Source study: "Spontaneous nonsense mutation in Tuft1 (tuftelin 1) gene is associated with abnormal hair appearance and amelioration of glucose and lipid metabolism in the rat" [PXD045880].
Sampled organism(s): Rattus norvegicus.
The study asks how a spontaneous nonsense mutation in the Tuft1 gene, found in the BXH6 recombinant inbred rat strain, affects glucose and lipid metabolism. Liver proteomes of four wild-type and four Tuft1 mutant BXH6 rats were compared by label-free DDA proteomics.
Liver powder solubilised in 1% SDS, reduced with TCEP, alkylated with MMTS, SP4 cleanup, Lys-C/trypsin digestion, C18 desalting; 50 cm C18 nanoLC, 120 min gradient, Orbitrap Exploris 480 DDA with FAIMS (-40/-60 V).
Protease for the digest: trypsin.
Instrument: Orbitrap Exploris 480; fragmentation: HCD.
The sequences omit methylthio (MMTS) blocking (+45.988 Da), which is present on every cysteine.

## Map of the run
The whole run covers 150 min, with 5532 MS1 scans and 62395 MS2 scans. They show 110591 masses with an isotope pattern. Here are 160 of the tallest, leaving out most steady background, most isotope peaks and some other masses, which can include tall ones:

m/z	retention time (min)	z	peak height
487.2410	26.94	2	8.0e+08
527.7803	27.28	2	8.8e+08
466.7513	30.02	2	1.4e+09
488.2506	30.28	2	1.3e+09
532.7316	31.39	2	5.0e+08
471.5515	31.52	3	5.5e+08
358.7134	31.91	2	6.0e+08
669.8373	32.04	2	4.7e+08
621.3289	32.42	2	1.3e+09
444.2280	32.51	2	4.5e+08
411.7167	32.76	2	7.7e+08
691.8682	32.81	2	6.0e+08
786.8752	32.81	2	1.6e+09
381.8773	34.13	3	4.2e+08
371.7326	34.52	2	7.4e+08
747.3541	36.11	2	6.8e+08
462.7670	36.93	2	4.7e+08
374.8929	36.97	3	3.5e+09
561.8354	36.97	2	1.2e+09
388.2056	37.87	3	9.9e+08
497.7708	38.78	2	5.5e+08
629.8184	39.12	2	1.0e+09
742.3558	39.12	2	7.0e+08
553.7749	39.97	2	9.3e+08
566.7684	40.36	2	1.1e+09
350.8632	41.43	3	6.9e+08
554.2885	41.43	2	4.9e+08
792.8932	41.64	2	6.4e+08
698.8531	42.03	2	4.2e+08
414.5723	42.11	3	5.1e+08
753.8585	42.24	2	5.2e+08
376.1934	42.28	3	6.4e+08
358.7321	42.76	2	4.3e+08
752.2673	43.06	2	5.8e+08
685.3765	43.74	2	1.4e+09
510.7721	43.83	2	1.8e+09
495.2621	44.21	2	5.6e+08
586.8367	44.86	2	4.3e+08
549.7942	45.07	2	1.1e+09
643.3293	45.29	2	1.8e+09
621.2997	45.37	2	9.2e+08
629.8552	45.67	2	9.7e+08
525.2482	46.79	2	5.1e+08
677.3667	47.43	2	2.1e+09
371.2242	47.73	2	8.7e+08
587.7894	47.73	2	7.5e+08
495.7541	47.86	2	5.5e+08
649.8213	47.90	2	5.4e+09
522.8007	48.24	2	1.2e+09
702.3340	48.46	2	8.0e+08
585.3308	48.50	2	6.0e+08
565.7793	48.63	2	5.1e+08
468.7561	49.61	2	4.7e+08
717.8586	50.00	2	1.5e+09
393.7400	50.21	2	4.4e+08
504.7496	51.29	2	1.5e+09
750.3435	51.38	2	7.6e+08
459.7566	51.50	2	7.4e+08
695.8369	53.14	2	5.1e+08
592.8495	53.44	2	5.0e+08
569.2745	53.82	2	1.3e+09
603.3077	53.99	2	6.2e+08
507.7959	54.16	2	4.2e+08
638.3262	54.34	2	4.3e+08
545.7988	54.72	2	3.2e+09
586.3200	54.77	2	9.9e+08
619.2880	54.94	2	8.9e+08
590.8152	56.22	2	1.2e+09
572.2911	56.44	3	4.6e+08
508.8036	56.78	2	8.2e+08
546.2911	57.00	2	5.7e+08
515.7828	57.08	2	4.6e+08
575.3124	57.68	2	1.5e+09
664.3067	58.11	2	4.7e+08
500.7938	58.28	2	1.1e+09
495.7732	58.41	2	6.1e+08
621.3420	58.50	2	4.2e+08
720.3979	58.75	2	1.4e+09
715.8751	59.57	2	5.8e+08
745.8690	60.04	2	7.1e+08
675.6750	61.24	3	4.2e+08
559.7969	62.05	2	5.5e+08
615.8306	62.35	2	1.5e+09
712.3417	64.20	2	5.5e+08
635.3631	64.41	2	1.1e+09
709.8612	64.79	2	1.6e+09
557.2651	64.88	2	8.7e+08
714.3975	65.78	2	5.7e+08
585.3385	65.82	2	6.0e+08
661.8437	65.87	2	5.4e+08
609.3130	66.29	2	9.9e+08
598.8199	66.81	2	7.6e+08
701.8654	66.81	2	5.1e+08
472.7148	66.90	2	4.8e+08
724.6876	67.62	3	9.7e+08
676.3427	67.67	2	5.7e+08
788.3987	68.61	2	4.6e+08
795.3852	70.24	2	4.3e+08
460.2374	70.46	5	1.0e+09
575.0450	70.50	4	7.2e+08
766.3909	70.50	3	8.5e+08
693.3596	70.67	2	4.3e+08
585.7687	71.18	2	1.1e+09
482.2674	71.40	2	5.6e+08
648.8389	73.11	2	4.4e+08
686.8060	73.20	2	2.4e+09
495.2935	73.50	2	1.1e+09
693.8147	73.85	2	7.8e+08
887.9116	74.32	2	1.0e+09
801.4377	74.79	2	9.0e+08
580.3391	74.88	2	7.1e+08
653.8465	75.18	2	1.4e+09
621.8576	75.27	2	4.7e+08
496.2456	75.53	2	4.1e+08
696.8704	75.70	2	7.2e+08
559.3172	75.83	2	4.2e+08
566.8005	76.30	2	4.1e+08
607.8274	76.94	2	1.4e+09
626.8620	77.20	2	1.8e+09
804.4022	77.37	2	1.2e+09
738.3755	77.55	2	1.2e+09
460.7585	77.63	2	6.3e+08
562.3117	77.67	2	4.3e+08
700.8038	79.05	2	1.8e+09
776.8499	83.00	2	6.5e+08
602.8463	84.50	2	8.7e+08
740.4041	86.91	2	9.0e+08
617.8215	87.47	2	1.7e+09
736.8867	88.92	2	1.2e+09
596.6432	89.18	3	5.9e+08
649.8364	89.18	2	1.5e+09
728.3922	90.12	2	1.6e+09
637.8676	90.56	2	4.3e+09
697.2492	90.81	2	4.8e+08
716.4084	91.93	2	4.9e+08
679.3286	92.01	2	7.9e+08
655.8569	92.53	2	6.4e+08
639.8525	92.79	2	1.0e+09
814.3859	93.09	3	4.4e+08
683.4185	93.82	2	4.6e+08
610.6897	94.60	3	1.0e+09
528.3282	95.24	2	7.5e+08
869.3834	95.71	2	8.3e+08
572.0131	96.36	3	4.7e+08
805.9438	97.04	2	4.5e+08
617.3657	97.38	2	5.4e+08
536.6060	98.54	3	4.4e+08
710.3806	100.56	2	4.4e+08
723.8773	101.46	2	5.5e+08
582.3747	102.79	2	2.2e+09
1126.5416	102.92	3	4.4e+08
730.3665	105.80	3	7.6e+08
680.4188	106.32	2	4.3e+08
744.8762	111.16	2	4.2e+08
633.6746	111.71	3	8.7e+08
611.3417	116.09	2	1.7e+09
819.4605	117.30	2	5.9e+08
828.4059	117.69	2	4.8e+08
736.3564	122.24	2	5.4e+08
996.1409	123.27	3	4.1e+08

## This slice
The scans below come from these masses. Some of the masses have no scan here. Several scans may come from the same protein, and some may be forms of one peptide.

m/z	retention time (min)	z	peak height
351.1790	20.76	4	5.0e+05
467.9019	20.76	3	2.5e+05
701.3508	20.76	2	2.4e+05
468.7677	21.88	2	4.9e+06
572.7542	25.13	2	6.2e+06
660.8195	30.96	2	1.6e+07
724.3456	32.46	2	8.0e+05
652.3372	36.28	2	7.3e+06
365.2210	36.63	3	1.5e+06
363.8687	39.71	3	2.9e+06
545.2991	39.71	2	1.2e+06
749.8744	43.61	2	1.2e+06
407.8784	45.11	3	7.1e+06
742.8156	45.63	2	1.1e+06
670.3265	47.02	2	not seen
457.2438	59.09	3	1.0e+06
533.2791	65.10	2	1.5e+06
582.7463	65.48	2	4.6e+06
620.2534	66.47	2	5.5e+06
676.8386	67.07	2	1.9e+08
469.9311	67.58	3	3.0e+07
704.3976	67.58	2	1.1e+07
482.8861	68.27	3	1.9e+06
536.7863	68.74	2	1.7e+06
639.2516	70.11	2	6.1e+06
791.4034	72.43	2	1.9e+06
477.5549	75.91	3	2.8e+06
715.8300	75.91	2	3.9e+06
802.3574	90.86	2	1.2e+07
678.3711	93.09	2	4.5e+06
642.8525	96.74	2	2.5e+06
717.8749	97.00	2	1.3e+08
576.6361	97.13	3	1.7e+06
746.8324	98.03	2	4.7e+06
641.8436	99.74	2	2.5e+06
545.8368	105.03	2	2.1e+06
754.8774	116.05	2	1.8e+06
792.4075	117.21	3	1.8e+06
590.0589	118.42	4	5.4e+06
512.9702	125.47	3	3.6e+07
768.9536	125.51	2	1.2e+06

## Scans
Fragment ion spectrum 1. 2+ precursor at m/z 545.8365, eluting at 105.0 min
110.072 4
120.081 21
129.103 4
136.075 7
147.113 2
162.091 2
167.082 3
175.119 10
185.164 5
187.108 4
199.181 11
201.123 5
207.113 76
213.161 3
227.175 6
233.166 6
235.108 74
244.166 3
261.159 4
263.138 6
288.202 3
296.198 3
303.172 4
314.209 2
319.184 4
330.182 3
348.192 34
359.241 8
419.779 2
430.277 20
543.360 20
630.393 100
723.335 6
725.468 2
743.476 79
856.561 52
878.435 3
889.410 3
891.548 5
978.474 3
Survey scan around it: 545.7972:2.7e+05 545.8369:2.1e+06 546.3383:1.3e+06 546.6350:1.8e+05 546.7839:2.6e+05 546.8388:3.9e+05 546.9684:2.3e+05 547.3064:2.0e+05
Candidate: SFLLSLAALR
Probability: 99%
Protein: 5'-3' exonuclease PLD3 (Pld3, Q5FVH2)
Ion assignments: y6 630.393; y7 743.476; a2 207.113; b2 235.108; y8 856.561; b3 348.192; imm. F 120.081; y4 430.277; y5 543.360; int LL-CO 199.181; y1 175.119; y3 359.241; int LL 227.175; int FL-CO 233.166; int LS 201.123; int FL 261.159; y2 288.202; int LLS-H2O 296.198; b3-H2O 330.182; y7-H2O 725.468; y8-H2O²⁺ 419.779; int LLS 314.209

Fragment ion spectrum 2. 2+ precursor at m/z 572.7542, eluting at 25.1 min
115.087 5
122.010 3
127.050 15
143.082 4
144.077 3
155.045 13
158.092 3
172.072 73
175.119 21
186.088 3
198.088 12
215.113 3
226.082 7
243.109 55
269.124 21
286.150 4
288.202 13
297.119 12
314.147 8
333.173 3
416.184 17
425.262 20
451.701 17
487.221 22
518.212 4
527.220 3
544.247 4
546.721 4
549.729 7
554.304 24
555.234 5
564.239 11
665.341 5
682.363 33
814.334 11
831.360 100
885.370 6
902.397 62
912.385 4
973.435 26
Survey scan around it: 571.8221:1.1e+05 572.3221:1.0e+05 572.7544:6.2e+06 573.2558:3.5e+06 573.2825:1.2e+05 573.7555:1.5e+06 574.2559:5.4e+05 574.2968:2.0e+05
Candidate: GNAACQEHLR
Probability: 99%
Protein: Bifunctional glutamate/proline--tRNA ligase (Eprs1, A0A8I6GJ92)
Ion assignments: y6 831.360; b2 172.072; y7 902.397; b3 243.109; y5 682.363; y8 973.435; y4 554.304; y8²⁺ 487.221; y1 175.119; y3 425.262; y7²⁺ 451.701; y6²⁺ 416.184; y2 288.202; b2-NH3 155.045; b4-NH3 297.119; prec-NH3²⁺ 564.239; y6-NH3 814.334; b4 314.147; b3-NH3 226.082; y7-NH3 885.370; y5-NH3 665.341; int AA-CO 115.087; a4 286.150; int AA 143.082; y9²⁺ 544.247; a3 215.113; a2 144.077; y5-NH3²⁺ 333.173; int NA 186.088; y1-NH3 158.092

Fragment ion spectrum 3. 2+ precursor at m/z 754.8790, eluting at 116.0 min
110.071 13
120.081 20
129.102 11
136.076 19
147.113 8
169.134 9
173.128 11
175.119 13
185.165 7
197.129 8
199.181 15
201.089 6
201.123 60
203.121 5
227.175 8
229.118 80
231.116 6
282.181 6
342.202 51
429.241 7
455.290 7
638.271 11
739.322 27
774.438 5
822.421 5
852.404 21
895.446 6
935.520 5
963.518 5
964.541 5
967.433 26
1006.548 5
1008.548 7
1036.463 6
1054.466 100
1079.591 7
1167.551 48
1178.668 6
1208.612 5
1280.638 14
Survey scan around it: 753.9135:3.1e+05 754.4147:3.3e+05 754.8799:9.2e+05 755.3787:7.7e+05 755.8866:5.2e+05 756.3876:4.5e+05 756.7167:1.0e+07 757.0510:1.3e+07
Candidate: DILLSDLTNCTVR
Probability: 99%
Protein: Tubulin-specific chaperone C (Tbcc, M0R7S2)
Ion assignments: y9 1054.466; b2 229.118; a2 201.123; b3 342.202; y10 1167.551; y6 739.322; y8 967.433; y7 852.404; int IL-CO 199.181; y11 1280.638; y1 175.119; y5 638.271; int IL 227.175; b4 455.290; y9-H2O 1036.463

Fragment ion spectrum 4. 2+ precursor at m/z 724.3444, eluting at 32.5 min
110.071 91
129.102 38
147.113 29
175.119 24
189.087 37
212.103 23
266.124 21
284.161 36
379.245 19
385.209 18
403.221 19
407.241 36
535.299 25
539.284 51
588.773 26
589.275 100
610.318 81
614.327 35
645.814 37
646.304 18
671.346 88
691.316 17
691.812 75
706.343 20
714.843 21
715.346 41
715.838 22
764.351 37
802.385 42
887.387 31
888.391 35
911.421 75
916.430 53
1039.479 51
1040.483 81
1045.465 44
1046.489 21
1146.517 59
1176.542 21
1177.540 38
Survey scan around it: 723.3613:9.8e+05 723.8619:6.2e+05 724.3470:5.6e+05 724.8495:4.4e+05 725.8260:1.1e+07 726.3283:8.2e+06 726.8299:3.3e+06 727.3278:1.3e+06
Candidate: STLTENMGPNQQK
Probability: 99%
Protein: E3 SUMO-protein ligase RanBP2 (Ranbp2, A0A8I5YC36)
Ion assignments: y6 671.346; y10 1146.517; y8 916.430; b10 1045.465; y7 802.385; prec-H2O²⁺ 715.346; y1-H2O 129.102; b2 189.087; b3-H2O 284.161; y5 614.327; y1 147.113; prec-NH3²⁺ 715.838; b4 403.221; b6 646.304; b4-H2O 385.209
Further peaks fit a co-eluting peptide: GVLHQFSGTETNR, charge 2, m/z 723.36; its peaks: y1 175.119; b4 407.241; b5 535.299; y7 764.351; y8 911.421; y9 1039.479; y10 1176.542

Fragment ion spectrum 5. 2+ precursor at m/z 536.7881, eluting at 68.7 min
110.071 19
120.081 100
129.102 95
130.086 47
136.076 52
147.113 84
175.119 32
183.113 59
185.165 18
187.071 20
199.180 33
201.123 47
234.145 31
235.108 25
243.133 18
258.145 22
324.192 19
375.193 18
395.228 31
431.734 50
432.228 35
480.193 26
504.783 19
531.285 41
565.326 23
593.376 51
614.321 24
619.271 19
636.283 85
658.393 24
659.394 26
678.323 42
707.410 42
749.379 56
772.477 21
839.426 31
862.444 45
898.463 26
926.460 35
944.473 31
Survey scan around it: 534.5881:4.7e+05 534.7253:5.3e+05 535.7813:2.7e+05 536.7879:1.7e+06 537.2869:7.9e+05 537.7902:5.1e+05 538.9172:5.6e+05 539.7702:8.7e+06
Candidate: [Gln->pyro-Glu]-QVLIRPCSK
Probability: 99%
Protein: Small ribosomal subunit protein uS8 (Rps15a, P62246)
Ion assignments: y1-H2O 129.102; y1 147.113; a2 183.113; y6 749.379; b5 593.376; y7²⁺ 431.734; y1-NH3 130.086; b8 926.460; b7 839.426; y2 234.145; y4 480.193; a8 898.463; y5-NH3 619.271; b3 324.192; y6²⁺ 375.193

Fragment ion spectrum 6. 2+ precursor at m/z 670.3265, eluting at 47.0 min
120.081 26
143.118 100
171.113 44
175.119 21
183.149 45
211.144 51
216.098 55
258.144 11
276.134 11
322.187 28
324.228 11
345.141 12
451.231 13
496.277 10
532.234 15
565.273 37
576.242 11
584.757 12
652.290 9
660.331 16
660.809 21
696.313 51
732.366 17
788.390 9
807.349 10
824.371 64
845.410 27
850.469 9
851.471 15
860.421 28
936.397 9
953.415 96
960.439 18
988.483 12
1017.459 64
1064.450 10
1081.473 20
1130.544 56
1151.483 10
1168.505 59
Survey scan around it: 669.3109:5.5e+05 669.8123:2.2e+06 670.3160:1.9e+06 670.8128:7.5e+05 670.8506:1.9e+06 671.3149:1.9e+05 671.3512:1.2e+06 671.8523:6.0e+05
Candidate: GFFQQQNVESR
Probability: 90%
Protein: Mitochondrial glutathione transporter SLC25A40 (Slc25a40, Q498U3)
Ion assignments: y7 860.421; imm. F 120.081; y1 175.119; y6 732.366; y8 988.483
Further peaks fit a co-eluting peptide: GISQEQMNEFR, charge 2, m/z 669.81; its peaks: b2 171.113; b3 258.144; y2 322.187; y3 451.231; y4 565.273; y5 696.313; y6 824.371; y7 953.415; y8 1081.473; y9 1168.505

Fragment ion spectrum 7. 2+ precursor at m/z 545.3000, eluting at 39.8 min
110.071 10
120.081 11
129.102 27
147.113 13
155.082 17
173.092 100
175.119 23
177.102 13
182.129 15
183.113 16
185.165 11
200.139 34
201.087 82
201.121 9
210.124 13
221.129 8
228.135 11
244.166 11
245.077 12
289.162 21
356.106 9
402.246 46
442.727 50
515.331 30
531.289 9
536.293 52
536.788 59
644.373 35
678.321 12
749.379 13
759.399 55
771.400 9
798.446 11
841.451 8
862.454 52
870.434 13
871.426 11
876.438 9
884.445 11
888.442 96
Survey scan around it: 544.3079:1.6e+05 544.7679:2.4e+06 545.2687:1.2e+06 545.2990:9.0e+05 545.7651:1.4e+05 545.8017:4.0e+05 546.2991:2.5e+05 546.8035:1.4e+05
Candidate: QVLIRPCSK
Probability: 90%
Protein: Small ribosomal subunit protein uS8 (Rps15a, P62246)
Ion assignments: prec-NH3²⁺ 536.788; y7 862.454; prec-H2O²⁺ 536.293; a2 200.139; y1-H2O 129.102; y1 147.113; b2-H2O 210.124; y6 749.379; b2 228.135

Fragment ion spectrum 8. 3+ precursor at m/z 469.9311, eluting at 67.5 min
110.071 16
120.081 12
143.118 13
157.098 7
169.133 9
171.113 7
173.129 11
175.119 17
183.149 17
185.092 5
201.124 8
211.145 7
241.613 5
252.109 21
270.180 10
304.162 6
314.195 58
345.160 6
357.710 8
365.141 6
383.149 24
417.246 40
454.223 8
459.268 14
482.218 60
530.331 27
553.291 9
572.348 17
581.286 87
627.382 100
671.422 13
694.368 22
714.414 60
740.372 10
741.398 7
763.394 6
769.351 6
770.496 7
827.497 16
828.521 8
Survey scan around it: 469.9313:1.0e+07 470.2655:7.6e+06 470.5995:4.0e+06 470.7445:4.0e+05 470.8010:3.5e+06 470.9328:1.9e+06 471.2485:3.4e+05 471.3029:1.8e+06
Candidate: HNMVVISPILER
Probability: 99%
Protein: Beta-ureidopropionase (Upb1, Q03248)
Ion assignments: y5 627.382; b5 581.286; y6 714.414; b4 482.218; y5²⁺ 314.195; y3 417.246; y4 530.331; b3 383.149; b6 694.368; b2 252.109; int PI-CO 183.149; y1 175.119; imm. H 110.071; y7 827.497; int IS-CO 173.129; a5 553.291; y6²⁺ 357.710; a4 454.223; int IS 201.124; int SP-CO 157.098; int PI 211.145; b7-H2O 763.394; y2 304.162; b3-H2O 365.141; int NMV 345.160; b4²⁺ 241.613; int SP 185.092
Further peaks fit a co-eluting peptide: GIVVLGINR, charge 2, m/z 470.80; its peaks: b2 171.113; b3 270.180; y4 459.268; y5 572.348; y6 671.422

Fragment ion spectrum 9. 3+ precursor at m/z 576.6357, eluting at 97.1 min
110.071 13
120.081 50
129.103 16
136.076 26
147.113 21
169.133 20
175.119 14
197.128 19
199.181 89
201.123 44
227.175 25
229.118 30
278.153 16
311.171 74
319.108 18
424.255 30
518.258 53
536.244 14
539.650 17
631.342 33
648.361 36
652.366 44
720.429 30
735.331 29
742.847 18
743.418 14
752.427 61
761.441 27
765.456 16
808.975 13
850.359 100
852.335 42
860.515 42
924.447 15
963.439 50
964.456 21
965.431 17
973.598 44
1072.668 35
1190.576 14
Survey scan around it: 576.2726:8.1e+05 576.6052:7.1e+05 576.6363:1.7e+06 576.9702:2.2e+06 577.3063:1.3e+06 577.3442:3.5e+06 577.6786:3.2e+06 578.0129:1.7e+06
Candidate: EVIPVNILDAQEEMK
Probability: 99%
Protein: Bifunctional glutamate/proline--tRNA ligase (Eprs1, A0A8I6GJ92)
Ion assignments: y7 850.359; int PVN 311.171; y8 963.439; b6 652.366; a2 201.123; b8-H2O 860.515; b2 229.118; int IPVN 424.255; y6 735.331; y1 147.113; y1-H2O 129.103; b7 765.456; y2 278.153; y4 536.244; y10 1190.576
Further peaks fit a co-eluting peptide: LLGNM[Oxidation]IVIVLGHHLGK, charge 3, m/z 577.34; its peaks: b2 227.175; y6 648.361; y7 761.441; y9 973.598; y10 1072.668

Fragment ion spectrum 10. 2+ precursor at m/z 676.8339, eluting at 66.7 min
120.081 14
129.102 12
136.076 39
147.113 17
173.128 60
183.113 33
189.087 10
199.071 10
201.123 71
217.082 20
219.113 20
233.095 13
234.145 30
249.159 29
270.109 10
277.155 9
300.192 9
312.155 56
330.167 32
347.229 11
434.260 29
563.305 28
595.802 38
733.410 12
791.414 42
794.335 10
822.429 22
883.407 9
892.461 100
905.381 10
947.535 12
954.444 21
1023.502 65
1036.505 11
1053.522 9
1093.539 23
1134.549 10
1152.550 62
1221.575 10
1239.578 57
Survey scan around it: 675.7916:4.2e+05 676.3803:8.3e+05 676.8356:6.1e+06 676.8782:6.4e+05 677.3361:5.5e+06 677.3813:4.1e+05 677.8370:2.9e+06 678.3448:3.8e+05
Candidate: LSEMTDLESISK
Probability: 99%
Protein: ATP-binding cassette, subfamily A (ABC1), member 8a (Abca8a, D3ZCF8)
Ion assignments: y8 892.461; b2 201.123; y9 1023.502; y10 1152.550; a2 173.128; y11 1239.578; b3-H2O 312.155; y7 791.414; b2-H2O 183.113; b3 330.167; y2 234.145; y4 434.260; y5 563.305; int SE 217.082; y1 147.113; int MT 233.095; y1-H2O 129.102; y3 347.229; int SE-CO 189.087; int SE-H2O 199.071; y11-H2O 1221.575

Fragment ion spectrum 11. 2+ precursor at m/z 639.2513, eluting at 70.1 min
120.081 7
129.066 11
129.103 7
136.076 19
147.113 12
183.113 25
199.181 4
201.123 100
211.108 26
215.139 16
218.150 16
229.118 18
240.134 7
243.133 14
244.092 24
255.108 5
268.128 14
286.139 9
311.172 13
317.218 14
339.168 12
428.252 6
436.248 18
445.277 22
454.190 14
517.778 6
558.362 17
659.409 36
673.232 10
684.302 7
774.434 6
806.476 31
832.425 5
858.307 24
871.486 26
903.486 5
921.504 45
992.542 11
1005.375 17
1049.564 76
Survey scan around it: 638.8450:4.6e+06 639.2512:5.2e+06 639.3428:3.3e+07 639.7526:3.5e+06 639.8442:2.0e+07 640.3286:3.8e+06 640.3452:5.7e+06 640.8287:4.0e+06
Candidate: GSQFGQSCCLR
Probability: 90%
Protein: Bifunctional glutamate/proline--tRNA ligase (Eprs1, A0A8I6GJ92)
Ion assignments: y7 858.307; y8 1005.375; y5 673.232; imm. F 120.081; b3-H2O 255.108

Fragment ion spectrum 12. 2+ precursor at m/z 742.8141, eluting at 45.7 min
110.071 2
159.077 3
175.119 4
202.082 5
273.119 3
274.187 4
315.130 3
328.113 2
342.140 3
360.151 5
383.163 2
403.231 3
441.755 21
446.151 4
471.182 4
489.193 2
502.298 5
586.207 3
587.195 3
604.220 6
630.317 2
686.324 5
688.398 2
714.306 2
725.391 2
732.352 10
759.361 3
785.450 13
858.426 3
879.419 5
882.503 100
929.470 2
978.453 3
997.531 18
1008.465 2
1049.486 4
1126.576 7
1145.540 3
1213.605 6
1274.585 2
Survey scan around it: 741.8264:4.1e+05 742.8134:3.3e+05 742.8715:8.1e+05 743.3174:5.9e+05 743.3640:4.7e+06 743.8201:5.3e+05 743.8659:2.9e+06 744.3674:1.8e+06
Candidate: ETDMEFPSQGESK
Probability: 90%
Protein: E3 SUMO-protein ligase RanBP2 (Ranbp2, A0A8I5YC36)
Ion assignments: y7 732.352; y8 879.419; b3-H2O 328.113; y9 1008.465
Further peaks fit a co-eluting peptide: ASNSEDPPSVVEVR, charge 2, m/z 743.36; its peaks: b2 159.077; y1 175.119; b3 273.119; y2 274.187; b4 360.151; y3 403.231; b5 489.193; y4 502.298; b6 604.220; y6 688.398; y7 785.450; y8 882.503; y9 997.531; y10 1126.576; y11 1213.605

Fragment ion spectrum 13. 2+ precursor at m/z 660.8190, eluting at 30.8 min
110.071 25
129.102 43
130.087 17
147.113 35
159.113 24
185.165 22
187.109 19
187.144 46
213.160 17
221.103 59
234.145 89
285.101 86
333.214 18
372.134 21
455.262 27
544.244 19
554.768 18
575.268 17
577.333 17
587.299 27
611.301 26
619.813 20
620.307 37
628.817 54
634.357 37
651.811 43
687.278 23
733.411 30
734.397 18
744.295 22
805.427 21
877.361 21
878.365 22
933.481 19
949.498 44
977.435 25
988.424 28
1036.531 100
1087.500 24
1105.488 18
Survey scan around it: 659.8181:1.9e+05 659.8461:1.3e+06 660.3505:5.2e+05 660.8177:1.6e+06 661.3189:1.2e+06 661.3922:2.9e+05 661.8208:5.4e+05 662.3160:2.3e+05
Candidate: M[Oxidation]HSSEVGPFVSK
Probability: 99%
Protein: Methylglutaconyl-CoA hydratase, mitochondrial (Auh, F1LU71)
Ion assignments: y10 1036.531; y2 234.145; b2 285.101; b2-CH4SO 221.103; prec-CH4SO²⁺ 628.817; y9 949.498; y1-H2O 129.102; prec-H2O²⁺ 651.811; y6 634.357; y1 147.113; b9 988.424; y11²⁺ 587.299; imm. H 110.071; int VS-CO 159.113; b6 687.278; b7 744.295; b3 372.134; b10²⁺ 544.244; int VS 187.109; y3 333.214; y1-NH3 130.087; y5 577.333

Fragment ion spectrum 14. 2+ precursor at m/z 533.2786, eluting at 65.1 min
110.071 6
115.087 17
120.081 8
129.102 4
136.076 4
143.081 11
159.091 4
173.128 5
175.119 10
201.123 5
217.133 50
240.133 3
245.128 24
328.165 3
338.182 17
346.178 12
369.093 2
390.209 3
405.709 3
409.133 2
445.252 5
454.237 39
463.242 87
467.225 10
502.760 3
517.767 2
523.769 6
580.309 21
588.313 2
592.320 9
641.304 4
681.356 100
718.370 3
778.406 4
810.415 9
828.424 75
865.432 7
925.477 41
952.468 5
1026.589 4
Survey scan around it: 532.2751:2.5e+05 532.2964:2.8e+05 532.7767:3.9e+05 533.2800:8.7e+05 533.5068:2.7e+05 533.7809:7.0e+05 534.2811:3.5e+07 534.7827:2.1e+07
Candidate: LSSWFVGNR
Probability: 90%
Protein: AMP deaminase 1 (Ampd1, P10759)
Ion assignments: y1 175.119; y5 592.320; imm. F 120.081; y7 865.432; b2 201.123; y4 445.252; y8 952.468; a2 173.128; imm. W 159.091; y6 778.406

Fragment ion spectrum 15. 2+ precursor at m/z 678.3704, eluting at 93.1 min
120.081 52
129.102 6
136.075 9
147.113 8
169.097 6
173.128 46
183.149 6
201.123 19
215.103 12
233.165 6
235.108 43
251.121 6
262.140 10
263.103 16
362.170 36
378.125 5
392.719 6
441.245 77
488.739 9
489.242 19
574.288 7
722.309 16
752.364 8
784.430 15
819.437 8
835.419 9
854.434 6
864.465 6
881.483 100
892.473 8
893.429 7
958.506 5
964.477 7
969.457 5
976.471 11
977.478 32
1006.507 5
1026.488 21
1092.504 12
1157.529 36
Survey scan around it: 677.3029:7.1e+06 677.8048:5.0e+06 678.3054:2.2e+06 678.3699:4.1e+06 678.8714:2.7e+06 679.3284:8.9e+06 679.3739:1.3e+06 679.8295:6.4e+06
Candidate: VDFLPPIGVENR
Probability: 90%
Protein: alpha-1,2-Mannosidase (Man1a1, A0A0G2JW29)
Ion assignments: y8 881.483; y8²⁺ 441.245; imm. F 120.081; int DF-CO 235.108; b3 362.170; int DF 263.103; y7 784.430; b2 215.103; y5 574.288; y7²⁺ 392.719; y8-NH3 864.465

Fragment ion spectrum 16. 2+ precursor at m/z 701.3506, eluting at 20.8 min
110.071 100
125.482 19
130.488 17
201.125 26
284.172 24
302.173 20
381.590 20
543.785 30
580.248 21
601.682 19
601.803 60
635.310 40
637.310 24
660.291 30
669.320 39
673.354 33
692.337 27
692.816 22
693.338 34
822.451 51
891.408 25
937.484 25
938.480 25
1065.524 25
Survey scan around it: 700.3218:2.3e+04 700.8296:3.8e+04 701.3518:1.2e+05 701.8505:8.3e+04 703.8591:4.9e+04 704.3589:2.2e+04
Candidate: AQHQDPDVGGLHK
Probability: 99%
Protein: DnaJ heat shock protein family (Hsp40) member B2 (Dnajb2, A0A8I6A3U5)
Ion assignments: imm. H 110.071; y11²⁺ 601.803; y8 822.451; prec-H2O²⁺ 692.337; y9 M+1 938.480; b8 891.408; y9 937.484; y10 1065.524; y2 284.172; b5 580.248

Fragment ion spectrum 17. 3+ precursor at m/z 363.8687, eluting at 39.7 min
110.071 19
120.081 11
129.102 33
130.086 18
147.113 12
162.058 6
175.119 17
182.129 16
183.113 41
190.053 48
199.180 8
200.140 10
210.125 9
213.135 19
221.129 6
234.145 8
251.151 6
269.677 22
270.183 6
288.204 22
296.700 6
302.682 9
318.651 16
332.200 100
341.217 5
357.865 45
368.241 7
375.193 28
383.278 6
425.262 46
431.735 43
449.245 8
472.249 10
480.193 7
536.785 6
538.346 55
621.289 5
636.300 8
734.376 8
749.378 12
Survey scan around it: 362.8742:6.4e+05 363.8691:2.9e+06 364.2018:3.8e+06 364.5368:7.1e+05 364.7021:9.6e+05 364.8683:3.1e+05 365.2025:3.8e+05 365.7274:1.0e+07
Relative to scan 5, this peptide measures about 17.02 Da heavier. Recurring here: scan 5's y1, y2, y4, y6, y6²⁺ and y7²⁺. Shifted by that mass: scan 5's b3 to 341.217.
Candidate: QVLIRPCSK
Probability: 99%
Protein: Small ribosomal subunit protein uS8 (Rps15a, P62246)
Ion assignments: prec-H2O³⁺ 357.865; y7²⁺ 431.735; y1-H2O 129.102; y6²⁺ 375.193; y1-NH3 130.086; y5²⁺ 318.651; y1 147.113; y6 749.378; a2 200.140; b8²⁺ 472.249; b2-H2O 210.125; y2 234.145; y5 636.300; y4 480.193; b5-H2O²⁺ 296.700; int LIR 383.278; b3 341.217

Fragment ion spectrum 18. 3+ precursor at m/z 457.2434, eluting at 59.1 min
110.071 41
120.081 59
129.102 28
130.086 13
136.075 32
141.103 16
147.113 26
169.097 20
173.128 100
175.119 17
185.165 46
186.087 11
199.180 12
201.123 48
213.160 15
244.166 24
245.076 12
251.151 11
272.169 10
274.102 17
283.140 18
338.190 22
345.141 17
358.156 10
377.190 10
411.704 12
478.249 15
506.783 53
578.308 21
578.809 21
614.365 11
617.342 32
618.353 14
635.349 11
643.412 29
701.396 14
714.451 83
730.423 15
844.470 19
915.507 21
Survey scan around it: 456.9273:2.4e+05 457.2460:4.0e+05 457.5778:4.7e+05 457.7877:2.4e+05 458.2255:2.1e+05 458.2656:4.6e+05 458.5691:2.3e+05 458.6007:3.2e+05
Candidate: EDLPANLGYHLK
Probability: 99%
Protein: AMP deaminase 1 (Ampd1, P10759)
Ion assignments: y9²⁺ 506.783; imm. H 110.071; y5 617.342; imm. Y 136.075; y1-H2O 129.102; y1 147.113; y9³⁺ 338.190; y8 915.507; y7 844.470; int PAN 283.140; y6 730.423; y1-NH3 130.086; b2 245.076; b3 358.156

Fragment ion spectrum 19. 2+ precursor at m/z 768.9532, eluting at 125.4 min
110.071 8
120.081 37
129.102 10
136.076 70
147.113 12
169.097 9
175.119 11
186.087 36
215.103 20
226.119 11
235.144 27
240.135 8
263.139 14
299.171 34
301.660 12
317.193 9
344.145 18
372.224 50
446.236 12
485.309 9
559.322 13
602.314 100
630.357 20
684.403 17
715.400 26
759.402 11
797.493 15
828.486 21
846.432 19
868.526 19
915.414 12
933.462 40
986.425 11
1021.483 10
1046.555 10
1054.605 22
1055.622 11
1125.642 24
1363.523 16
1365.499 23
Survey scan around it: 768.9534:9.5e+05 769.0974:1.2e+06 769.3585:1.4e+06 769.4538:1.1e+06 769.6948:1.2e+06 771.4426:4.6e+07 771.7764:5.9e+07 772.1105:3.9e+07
Candidate: ANIIAWALAQIPQK
Probability: 99%
Protein: UDP-glucuronosyltransferase 2B15 (Ugt2b15, P36511)
Ion assignments: y3 372.224; b2 186.087; b3 299.171; y10 1125.642; y9 1054.605; y8 868.526; y6 684.403; y7 797.493; y1 147.113; y1-H2O 129.102; y4 485.309

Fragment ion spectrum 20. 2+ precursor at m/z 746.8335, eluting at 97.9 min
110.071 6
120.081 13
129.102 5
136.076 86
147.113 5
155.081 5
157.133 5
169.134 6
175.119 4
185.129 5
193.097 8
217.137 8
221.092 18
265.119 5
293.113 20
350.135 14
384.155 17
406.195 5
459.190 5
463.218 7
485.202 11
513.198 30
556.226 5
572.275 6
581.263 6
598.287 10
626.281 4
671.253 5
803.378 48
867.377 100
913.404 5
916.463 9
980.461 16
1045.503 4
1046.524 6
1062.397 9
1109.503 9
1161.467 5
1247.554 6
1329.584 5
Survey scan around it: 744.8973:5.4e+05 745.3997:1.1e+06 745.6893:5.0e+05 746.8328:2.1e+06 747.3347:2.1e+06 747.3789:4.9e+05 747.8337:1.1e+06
Candidate: YGYEIPVDM[Oxidation]LCK
Probability: 99%
Protein: Proteasome subunit alpha type-6 (Psma6, P60901)
Ion assignments: y7 867.377; imm. Y 136.076; y7-CH4SO 803.378; b4 513.198; int YE 293.113; b2 221.092; b3 384.155; y8 980.461; int GYE 350.135; a4 485.202; a5 598.287; y9 1109.503; y8-CH4SO 916.463; a2 193.097; int GYEI 463.218; int PVDM[Oxidation]L 572.275; y5 671.253; y1-H2O 129.102; y4 556.226; y1 147.113; int PVDM[Oxidation] 459.190; int YE-CO 265.119; int YEI 406.195; y11 1329.584; y9-CH4SO 1045.503; b5 626.281

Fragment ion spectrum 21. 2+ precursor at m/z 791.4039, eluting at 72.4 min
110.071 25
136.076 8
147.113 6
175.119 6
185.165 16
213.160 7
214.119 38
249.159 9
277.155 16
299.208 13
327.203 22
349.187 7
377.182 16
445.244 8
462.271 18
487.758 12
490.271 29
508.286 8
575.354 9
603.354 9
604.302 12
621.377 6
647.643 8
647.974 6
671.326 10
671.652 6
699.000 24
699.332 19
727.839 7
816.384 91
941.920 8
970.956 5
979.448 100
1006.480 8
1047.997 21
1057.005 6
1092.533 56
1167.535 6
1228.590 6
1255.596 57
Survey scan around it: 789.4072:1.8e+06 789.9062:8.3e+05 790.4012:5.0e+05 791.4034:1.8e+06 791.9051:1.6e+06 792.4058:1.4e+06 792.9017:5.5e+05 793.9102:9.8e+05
Candidate: GGVIYIYPDEAAASR
Probability: 99%
Protein: AMP deaminase 1 (Ampd1, P10759)
Ion assignments: y9 979.448; y8 816.384; y11 1255.596; y10 1092.533; b3 214.119; b5 490.271; b4 327.203; a5 462.271; int VI-CO 185.165; int IY 277.155; a4 299.208; y6 604.302; b6 603.354; int IY-CO 249.159; a6 575.354; imm. Y 136.076; int VI 213.160; y1 175.119

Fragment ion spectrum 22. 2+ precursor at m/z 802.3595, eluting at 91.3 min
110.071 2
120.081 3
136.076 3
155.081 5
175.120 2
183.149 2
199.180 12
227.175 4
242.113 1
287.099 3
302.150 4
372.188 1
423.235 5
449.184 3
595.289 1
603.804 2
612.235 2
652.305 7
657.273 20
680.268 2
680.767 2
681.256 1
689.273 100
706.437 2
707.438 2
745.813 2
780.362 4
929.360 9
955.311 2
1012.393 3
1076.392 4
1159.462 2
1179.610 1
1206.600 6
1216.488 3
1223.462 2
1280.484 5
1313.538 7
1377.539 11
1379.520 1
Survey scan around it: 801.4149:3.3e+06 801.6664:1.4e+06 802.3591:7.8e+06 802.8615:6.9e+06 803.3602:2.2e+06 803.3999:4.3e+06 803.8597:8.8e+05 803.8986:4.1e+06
Candidate: IIPGFM[Oxidation]CQGGDFTR
Probability: 99%
Protein: Peptidyl-prolyl cis-trans isomerase A (Ppia, P10111)
Ion assignments: y12²⁺ 689.273; y12-CH4SO²⁺ 657.273; a2 199.180; y12 1377.539; y8 929.360; y12-CH4SO 1313.538; y6 652.305; y11 1280.484; int PG 155.081; y3 423.235; b2 227.175; y9 1076.392; int PGF 302.150; y7 780.362; int PGFM[Oxidation] 449.184; imm. F 120.081; y11-CH4SO 1216.488; y9-CH4SO 1012.393; y12-H2O²⁺ M+1 680.767; y1 175.120; y12-H2O²⁺ 680.268; y13²⁺ 745.813; y10 1223.462; y10²⁺ 612.235; y10-CH4SO 1159.462; y5 595.289

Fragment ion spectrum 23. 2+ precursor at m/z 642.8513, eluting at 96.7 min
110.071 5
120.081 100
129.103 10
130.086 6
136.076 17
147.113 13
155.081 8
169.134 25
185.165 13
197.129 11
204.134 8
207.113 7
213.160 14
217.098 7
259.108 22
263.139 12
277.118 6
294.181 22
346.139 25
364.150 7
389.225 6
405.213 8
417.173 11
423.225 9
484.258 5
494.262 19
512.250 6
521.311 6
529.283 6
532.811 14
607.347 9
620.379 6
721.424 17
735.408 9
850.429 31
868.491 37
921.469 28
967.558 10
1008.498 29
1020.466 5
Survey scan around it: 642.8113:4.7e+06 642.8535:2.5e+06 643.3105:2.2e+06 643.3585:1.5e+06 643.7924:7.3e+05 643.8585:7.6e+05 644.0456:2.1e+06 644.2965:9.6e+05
Candidate: YGPVFTVFAVGK
Probability: 99%
Protein: Cytochrome P450, family 39, subfamily a, polypeptide 1 (Cyp39a1, D4AE09)
Ion assignments: imm. F 120.081; y8 868.491; imm. Y 136.076; y7 721.424; y10²⁺ 532.811; y1 147.113; y1-H2O 129.103; y9 967.558; y2 204.134; y6 620.379; y1-NH3 130.086; y5 521.311

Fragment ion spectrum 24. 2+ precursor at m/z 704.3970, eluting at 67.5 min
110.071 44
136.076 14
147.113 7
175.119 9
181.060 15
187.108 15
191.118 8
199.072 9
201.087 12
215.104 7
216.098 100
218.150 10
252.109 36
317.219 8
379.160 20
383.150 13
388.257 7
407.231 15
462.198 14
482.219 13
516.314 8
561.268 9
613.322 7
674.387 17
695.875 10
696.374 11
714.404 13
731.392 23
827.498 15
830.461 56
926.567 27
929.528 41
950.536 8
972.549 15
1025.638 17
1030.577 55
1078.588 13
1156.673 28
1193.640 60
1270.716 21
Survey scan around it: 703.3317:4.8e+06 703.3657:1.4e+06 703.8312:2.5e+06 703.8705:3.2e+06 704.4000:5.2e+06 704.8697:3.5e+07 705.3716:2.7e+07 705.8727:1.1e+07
Same neutral mass as scan 8, in a different charge state and at about the same time. Shared peaks include scan 8's b2, b3, b4, y1 and y7.
Candidate: HNMVVISPILER
Probability: 99%
Protein: Beta-ureidopropionase (Upb1, Q03248)
Ion assignments: imm. H 110.071; b2 252.109; y10 1156.673; y8 926.567; y11 1270.716; y9 1025.638; y7 827.498; b3 383.150; b4 482.219; prec-NH3²⁺ M+1 696.374; prec-NH3²⁺ 695.875; y1 175.119
Further peaks fit a co-eluting peptide: AEQGAYLGPLPYK, charge 2, m/z 703.87; its peaks: y1 147.113; b2 201.087; y3 407.231; y6 674.387; y8 950.536; y10 1078.588

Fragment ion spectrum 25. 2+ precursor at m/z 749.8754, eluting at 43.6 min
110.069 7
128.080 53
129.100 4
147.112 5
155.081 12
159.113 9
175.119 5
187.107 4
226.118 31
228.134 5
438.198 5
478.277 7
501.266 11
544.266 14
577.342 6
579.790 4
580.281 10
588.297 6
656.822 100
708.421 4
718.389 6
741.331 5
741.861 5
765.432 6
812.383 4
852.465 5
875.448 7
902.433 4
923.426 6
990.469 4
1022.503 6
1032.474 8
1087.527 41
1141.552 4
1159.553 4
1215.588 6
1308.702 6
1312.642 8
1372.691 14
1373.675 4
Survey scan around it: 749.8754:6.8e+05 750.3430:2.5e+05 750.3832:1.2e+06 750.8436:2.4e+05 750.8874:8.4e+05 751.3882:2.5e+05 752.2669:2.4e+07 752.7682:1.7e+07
Candidate: SVPGAPDSSLSPQEK
Probability: 99%
Protein: tRNA 4-demethylwyosine synthase (AdoMet-dependent) (Tyw1, A0ABZ3NNP0)
Ion assignments: y13²⁺ 656.822; y10 1087.527; int PQ 226.118; y10²⁺ 544.266; int PG 155.081; y4 501.266; a2 159.113; y13 1312.642; y8 875.448; y5 588.297; y12 1215.588; y1 147.112; int PGAPD 438.198; y9 990.469; b2 187.107; y11²⁺ 579.790

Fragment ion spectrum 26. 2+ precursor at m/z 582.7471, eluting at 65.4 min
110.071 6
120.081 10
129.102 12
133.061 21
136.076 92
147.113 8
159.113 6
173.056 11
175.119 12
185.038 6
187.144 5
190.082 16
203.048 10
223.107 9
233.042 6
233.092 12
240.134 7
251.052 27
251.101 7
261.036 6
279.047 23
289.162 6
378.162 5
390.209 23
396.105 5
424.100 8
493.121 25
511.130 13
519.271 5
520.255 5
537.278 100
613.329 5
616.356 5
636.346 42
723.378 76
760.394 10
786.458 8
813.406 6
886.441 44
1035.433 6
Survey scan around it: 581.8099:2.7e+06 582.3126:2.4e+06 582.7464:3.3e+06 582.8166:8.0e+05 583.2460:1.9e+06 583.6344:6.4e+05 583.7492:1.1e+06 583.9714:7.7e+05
Candidate: ECYSVFTNR
Probability: 99%
Protein: Cytochrome P450 3A18 (Cyp3a18, Q64581)
Ion assignments: y4 537.278; imm. Y 136.076; y6 723.378; y7 886.441; y5 636.346; a2 251.052; y3 390.209; b2 279.047; b4-H2O 511.130; y1 175.119; int YS-H2O 233.092; imm. F 120.081; int YS-CO 223.107; b3-H2O 424.100; int YS 251.101; b2-H2O 261.036; y2 289.162; y8 1035.433; y4-NH3 520.255; y4-H2O 519.271

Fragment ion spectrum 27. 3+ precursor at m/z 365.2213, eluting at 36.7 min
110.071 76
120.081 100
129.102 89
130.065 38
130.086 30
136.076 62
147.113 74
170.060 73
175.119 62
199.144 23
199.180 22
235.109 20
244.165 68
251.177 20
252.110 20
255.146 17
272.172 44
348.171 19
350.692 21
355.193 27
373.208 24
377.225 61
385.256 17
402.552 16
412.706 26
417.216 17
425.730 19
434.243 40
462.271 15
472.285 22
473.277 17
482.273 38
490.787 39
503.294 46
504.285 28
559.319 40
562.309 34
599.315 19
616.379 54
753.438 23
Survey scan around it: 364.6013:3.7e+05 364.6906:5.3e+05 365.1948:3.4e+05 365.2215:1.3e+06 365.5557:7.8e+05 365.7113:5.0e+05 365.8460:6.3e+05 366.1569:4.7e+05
Candidate: ILNHLNTLR
Probability: 99%
Protein: Tripartite motif-containing protein 26 (Trim26, P62603)
Ion assignments: imm. H 110.071; y1 175.119; y6²⁺ 377.225; y5 616.379; y4 503.294; y7²⁺ 434.243; y8²⁺ 490.787; y8-NH3²⁺ 482.273; y6 753.438; a2 199.180; y7-NH3²⁺ 425.730

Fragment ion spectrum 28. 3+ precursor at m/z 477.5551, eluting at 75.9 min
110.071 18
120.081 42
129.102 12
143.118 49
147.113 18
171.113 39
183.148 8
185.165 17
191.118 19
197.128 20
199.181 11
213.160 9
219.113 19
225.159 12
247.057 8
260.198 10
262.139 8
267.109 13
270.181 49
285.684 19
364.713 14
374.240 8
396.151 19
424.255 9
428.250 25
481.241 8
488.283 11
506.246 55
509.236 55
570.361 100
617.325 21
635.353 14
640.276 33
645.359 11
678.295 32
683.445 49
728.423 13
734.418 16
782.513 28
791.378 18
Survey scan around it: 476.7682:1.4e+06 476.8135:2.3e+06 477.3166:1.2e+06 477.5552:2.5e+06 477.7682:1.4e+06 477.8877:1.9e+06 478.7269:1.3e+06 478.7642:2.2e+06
Candidate: HEELMLGDPCLK
Probability: 99%
Protein: Bifunctional glutamate/proline--tRNA ligase (Eprs1, A0A8I6GJ92)
Ion assignments: b4 509.236; y4 506.246; b5 640.276; y6 678.295; b3 396.151; imm. H 110.071; y7 791.378; y1 147.113; b2 267.109; y1-H2O 129.102; y2 260.198; a4 481.241
Further peaks fit a co-eluting peptide: GLVLPVGGIK, charge 2, m/z 476.81; its peaks: b2 171.113; b3 270.181; y4 374.240; y6 570.361; y7 683.445; y8 782.513

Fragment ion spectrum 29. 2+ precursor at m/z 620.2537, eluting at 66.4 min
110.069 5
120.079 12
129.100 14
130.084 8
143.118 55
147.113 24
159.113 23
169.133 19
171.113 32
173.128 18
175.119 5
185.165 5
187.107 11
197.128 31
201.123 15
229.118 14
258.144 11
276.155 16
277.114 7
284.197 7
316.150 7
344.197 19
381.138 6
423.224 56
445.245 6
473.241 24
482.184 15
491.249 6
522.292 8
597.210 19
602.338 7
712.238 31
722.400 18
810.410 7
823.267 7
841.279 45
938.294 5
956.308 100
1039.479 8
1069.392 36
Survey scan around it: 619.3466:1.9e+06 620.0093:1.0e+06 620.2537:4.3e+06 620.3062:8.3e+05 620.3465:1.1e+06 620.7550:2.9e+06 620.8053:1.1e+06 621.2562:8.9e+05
Candidate: GLLDEDDTCGR
Probability: 99%
Protein: Junction plakoglobin (Jup, Q6P0K8)
Ion assignments: y8 956.308; a2 143.118; y7 841.279; y9 1069.392; b2 171.113; y6 712.238; y5 597.210; int LD-CO 201.123; y4 482.184; int LD 229.118; y7-H2O 823.267; b3 284.197; y3 381.138; y8-H2O 938.294; y1 175.119

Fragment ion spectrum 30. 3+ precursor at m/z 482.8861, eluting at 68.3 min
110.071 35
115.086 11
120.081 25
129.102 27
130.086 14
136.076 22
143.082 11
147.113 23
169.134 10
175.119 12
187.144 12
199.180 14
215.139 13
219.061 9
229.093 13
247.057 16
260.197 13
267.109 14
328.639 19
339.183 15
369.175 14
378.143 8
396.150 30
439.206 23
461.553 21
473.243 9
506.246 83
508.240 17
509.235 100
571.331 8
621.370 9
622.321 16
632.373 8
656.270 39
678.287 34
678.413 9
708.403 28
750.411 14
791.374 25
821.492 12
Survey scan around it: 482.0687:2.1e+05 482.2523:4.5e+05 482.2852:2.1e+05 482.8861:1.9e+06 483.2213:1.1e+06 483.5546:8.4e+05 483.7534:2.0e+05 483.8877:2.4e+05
Compared with scan 28, the neutral mass is about 15.99 Da heavier. Shared peaks include that scan's b2, b3, b4, y1, y2, y4 and y7. Shifted by that mass: scan 28's b5 to 656.270.
Candidate: HEELM[Oxidation]LGDPCLK
Probability: 99%
Protein: Bifunctional glutamate/proline--tRNA ligase (Eprs1, A0A8I6GJ92)
Ion assignments: b4 509.235; y4 506.246; b5 656.270; imm. H 110.071; b3 396.150; y1-H2O 129.102; y7 791.374; y1 147.113; prec-CH4SO³⁺ 461.553; b5²⁺ 328.639; int PC 247.057; b2 267.109; y1-NH3 130.086; y2 260.197; int PC-CO 219.061; b3-H2O 378.143

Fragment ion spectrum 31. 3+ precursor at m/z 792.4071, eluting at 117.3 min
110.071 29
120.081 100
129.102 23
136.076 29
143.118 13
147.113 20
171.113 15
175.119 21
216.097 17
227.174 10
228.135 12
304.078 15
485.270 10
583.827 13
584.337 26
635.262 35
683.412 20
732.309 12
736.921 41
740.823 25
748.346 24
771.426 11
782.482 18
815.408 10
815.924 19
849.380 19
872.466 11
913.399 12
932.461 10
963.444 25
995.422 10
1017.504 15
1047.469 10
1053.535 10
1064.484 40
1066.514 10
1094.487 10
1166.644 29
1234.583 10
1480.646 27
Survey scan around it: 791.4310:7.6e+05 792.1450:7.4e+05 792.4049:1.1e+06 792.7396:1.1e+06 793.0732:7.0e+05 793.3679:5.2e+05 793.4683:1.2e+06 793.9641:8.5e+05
Candidate: VASVQVVVIPCGITNTLSEEDR
Probability: 99%
Protein: Bifunctional glutamate/proline--tRNA ligase (Eprs1, A0A8I6GJ92)
Ion assignments: y9 1064.484; y5 635.262; y13 1480.646; b6 584.337; y13²⁺ 740.823; y8 963.444; y6 748.346; y1 175.119; b7 683.412; y7 849.380; b8 782.482; int TN 216.097; b2 171.113; int PCG 304.078; a2 143.118; y13-NH3²⁺ 732.309; int VQ 228.135; y9-NH3 1047.469; b5 485.270; y11 1234.583

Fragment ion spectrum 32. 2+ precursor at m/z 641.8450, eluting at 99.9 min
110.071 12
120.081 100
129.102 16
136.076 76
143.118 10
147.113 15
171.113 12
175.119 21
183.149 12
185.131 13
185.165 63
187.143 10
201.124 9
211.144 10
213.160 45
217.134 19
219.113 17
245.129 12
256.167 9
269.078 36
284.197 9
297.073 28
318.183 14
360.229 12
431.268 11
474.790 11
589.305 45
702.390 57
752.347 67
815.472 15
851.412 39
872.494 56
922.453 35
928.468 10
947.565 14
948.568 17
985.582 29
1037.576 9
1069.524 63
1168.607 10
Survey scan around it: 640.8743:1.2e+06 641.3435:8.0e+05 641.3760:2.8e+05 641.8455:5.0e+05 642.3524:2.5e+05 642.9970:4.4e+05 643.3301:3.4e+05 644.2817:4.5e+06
Candidate: LAAVVCLGSLYK
Probability: 25%
Protein: HEAT repeat containing 5A (Heatr5a, A0ABK0LG41), if the peptide is right
Ion assignments: imm. Y 136.076; y1-H2O 129.102; y1 147.113; b2 185.131; y8 928.468; b3 256.167

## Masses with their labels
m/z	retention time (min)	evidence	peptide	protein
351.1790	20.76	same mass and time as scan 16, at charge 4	AQHQDPDVGGLHK	Dnajb2
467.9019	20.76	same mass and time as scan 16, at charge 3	AQHQDPDVGGLHK	Dnajb2
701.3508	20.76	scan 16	AQHQDPDVGGLHK	Dnajb2
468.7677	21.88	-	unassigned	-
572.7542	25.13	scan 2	GNAACQEHLR	Eprs1
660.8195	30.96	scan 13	M[Oxidation]HSSEVGPFVSK	Auh
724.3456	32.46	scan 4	STLTENMGPNQQK	Ranbp2
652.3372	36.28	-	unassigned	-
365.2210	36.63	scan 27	ILNHLNTLR	Trim26
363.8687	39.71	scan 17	QVLIRPCSK	Rps15a
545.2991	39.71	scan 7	QVLIRPCSK	Rps15a
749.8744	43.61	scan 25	SVPGAPDSSLSPQEK	Tyw1
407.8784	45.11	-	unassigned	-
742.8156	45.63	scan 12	ETDMEFPSQGESK	Ranbp2
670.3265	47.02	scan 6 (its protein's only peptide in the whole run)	GFFQQQNVESR	Slc25a40 (rests on one peptide)
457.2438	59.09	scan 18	EDLPANLGYHLK	Ampd1
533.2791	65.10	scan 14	LSSWFVGNR	Ampd1
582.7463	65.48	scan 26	ECYSVFTNR	Cyp3a18
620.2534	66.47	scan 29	GLLDEDDTCGR	Jup
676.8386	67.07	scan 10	LSEMTDLESISK	Abca8a
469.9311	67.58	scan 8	HNMVVISPILER	Upb1
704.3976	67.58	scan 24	HNMVVISPILER	Upb1
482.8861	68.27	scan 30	HEELM[Oxidation]LGDPCLK	Eprs1
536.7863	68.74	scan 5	[Gln->pyro-Glu]-QVLIRPCSK	Rps15a
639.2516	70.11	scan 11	GSQFGQSCCLR	Eprs1
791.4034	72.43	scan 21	GGVIYIYPDEAAASR	Ampd1
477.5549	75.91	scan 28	HEELMLGDPCLK	Eprs1
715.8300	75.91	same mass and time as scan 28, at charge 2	HEELMLGDPCLK	Eprs1
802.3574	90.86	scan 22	IIPGFM[Oxidation]CQGGDFTR	Ppia
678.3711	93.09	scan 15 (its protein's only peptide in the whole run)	VDFLPPIGVENR	Man1a1 (rests on one peptide)
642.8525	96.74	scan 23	YGPVFTVFAVGK	Cyp39a1
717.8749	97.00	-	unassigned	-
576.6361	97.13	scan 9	EVIPVNILDAQEEMK	Eprs1
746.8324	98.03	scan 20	YGYEIPVDM[Oxidation]LCK	Psma6
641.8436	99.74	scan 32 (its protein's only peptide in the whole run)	LAAVVCLGSLYK (only a guess)	Heatr5a, if the peptide is right (rests on one peptide)
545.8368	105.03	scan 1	SFLLSLAALR	Pld3
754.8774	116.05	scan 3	DILLSDLTNCTVR	Tbcc
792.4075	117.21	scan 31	VASVQVVVIPCGITNTLSEEDR	Eprs1
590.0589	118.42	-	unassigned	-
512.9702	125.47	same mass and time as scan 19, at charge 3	ANIIAWALAQIPQK	Ugt2b15
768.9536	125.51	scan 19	ANIIAWALAQIPQK	Ugt2b15

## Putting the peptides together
- Scans 2, 9, 11, 28, 30 and 31: 5 peptides of Bifunctional glutamate/proline--tRNA ligase (Eprs1, A0A8I6GJ92). These scans cover residues 130-139, 329-339, 521-535, 658-669 and 1306-1327 of its 1519 residues.
- Scans 4 and 12: 2 peptides of E3 SUMO-protein ligase RanBP2 (Ranbp2, A0A8I5YC36). These scans cover residues 1103-1115 and 2719-2731 of its 3114 residues.
- Scans 14, 18 and 21: 3 peptides of AMP deaminase 1 (Ampd1, P10759). These scans cover residues 198-209, 212-226 and 439-447 of its 747 residues.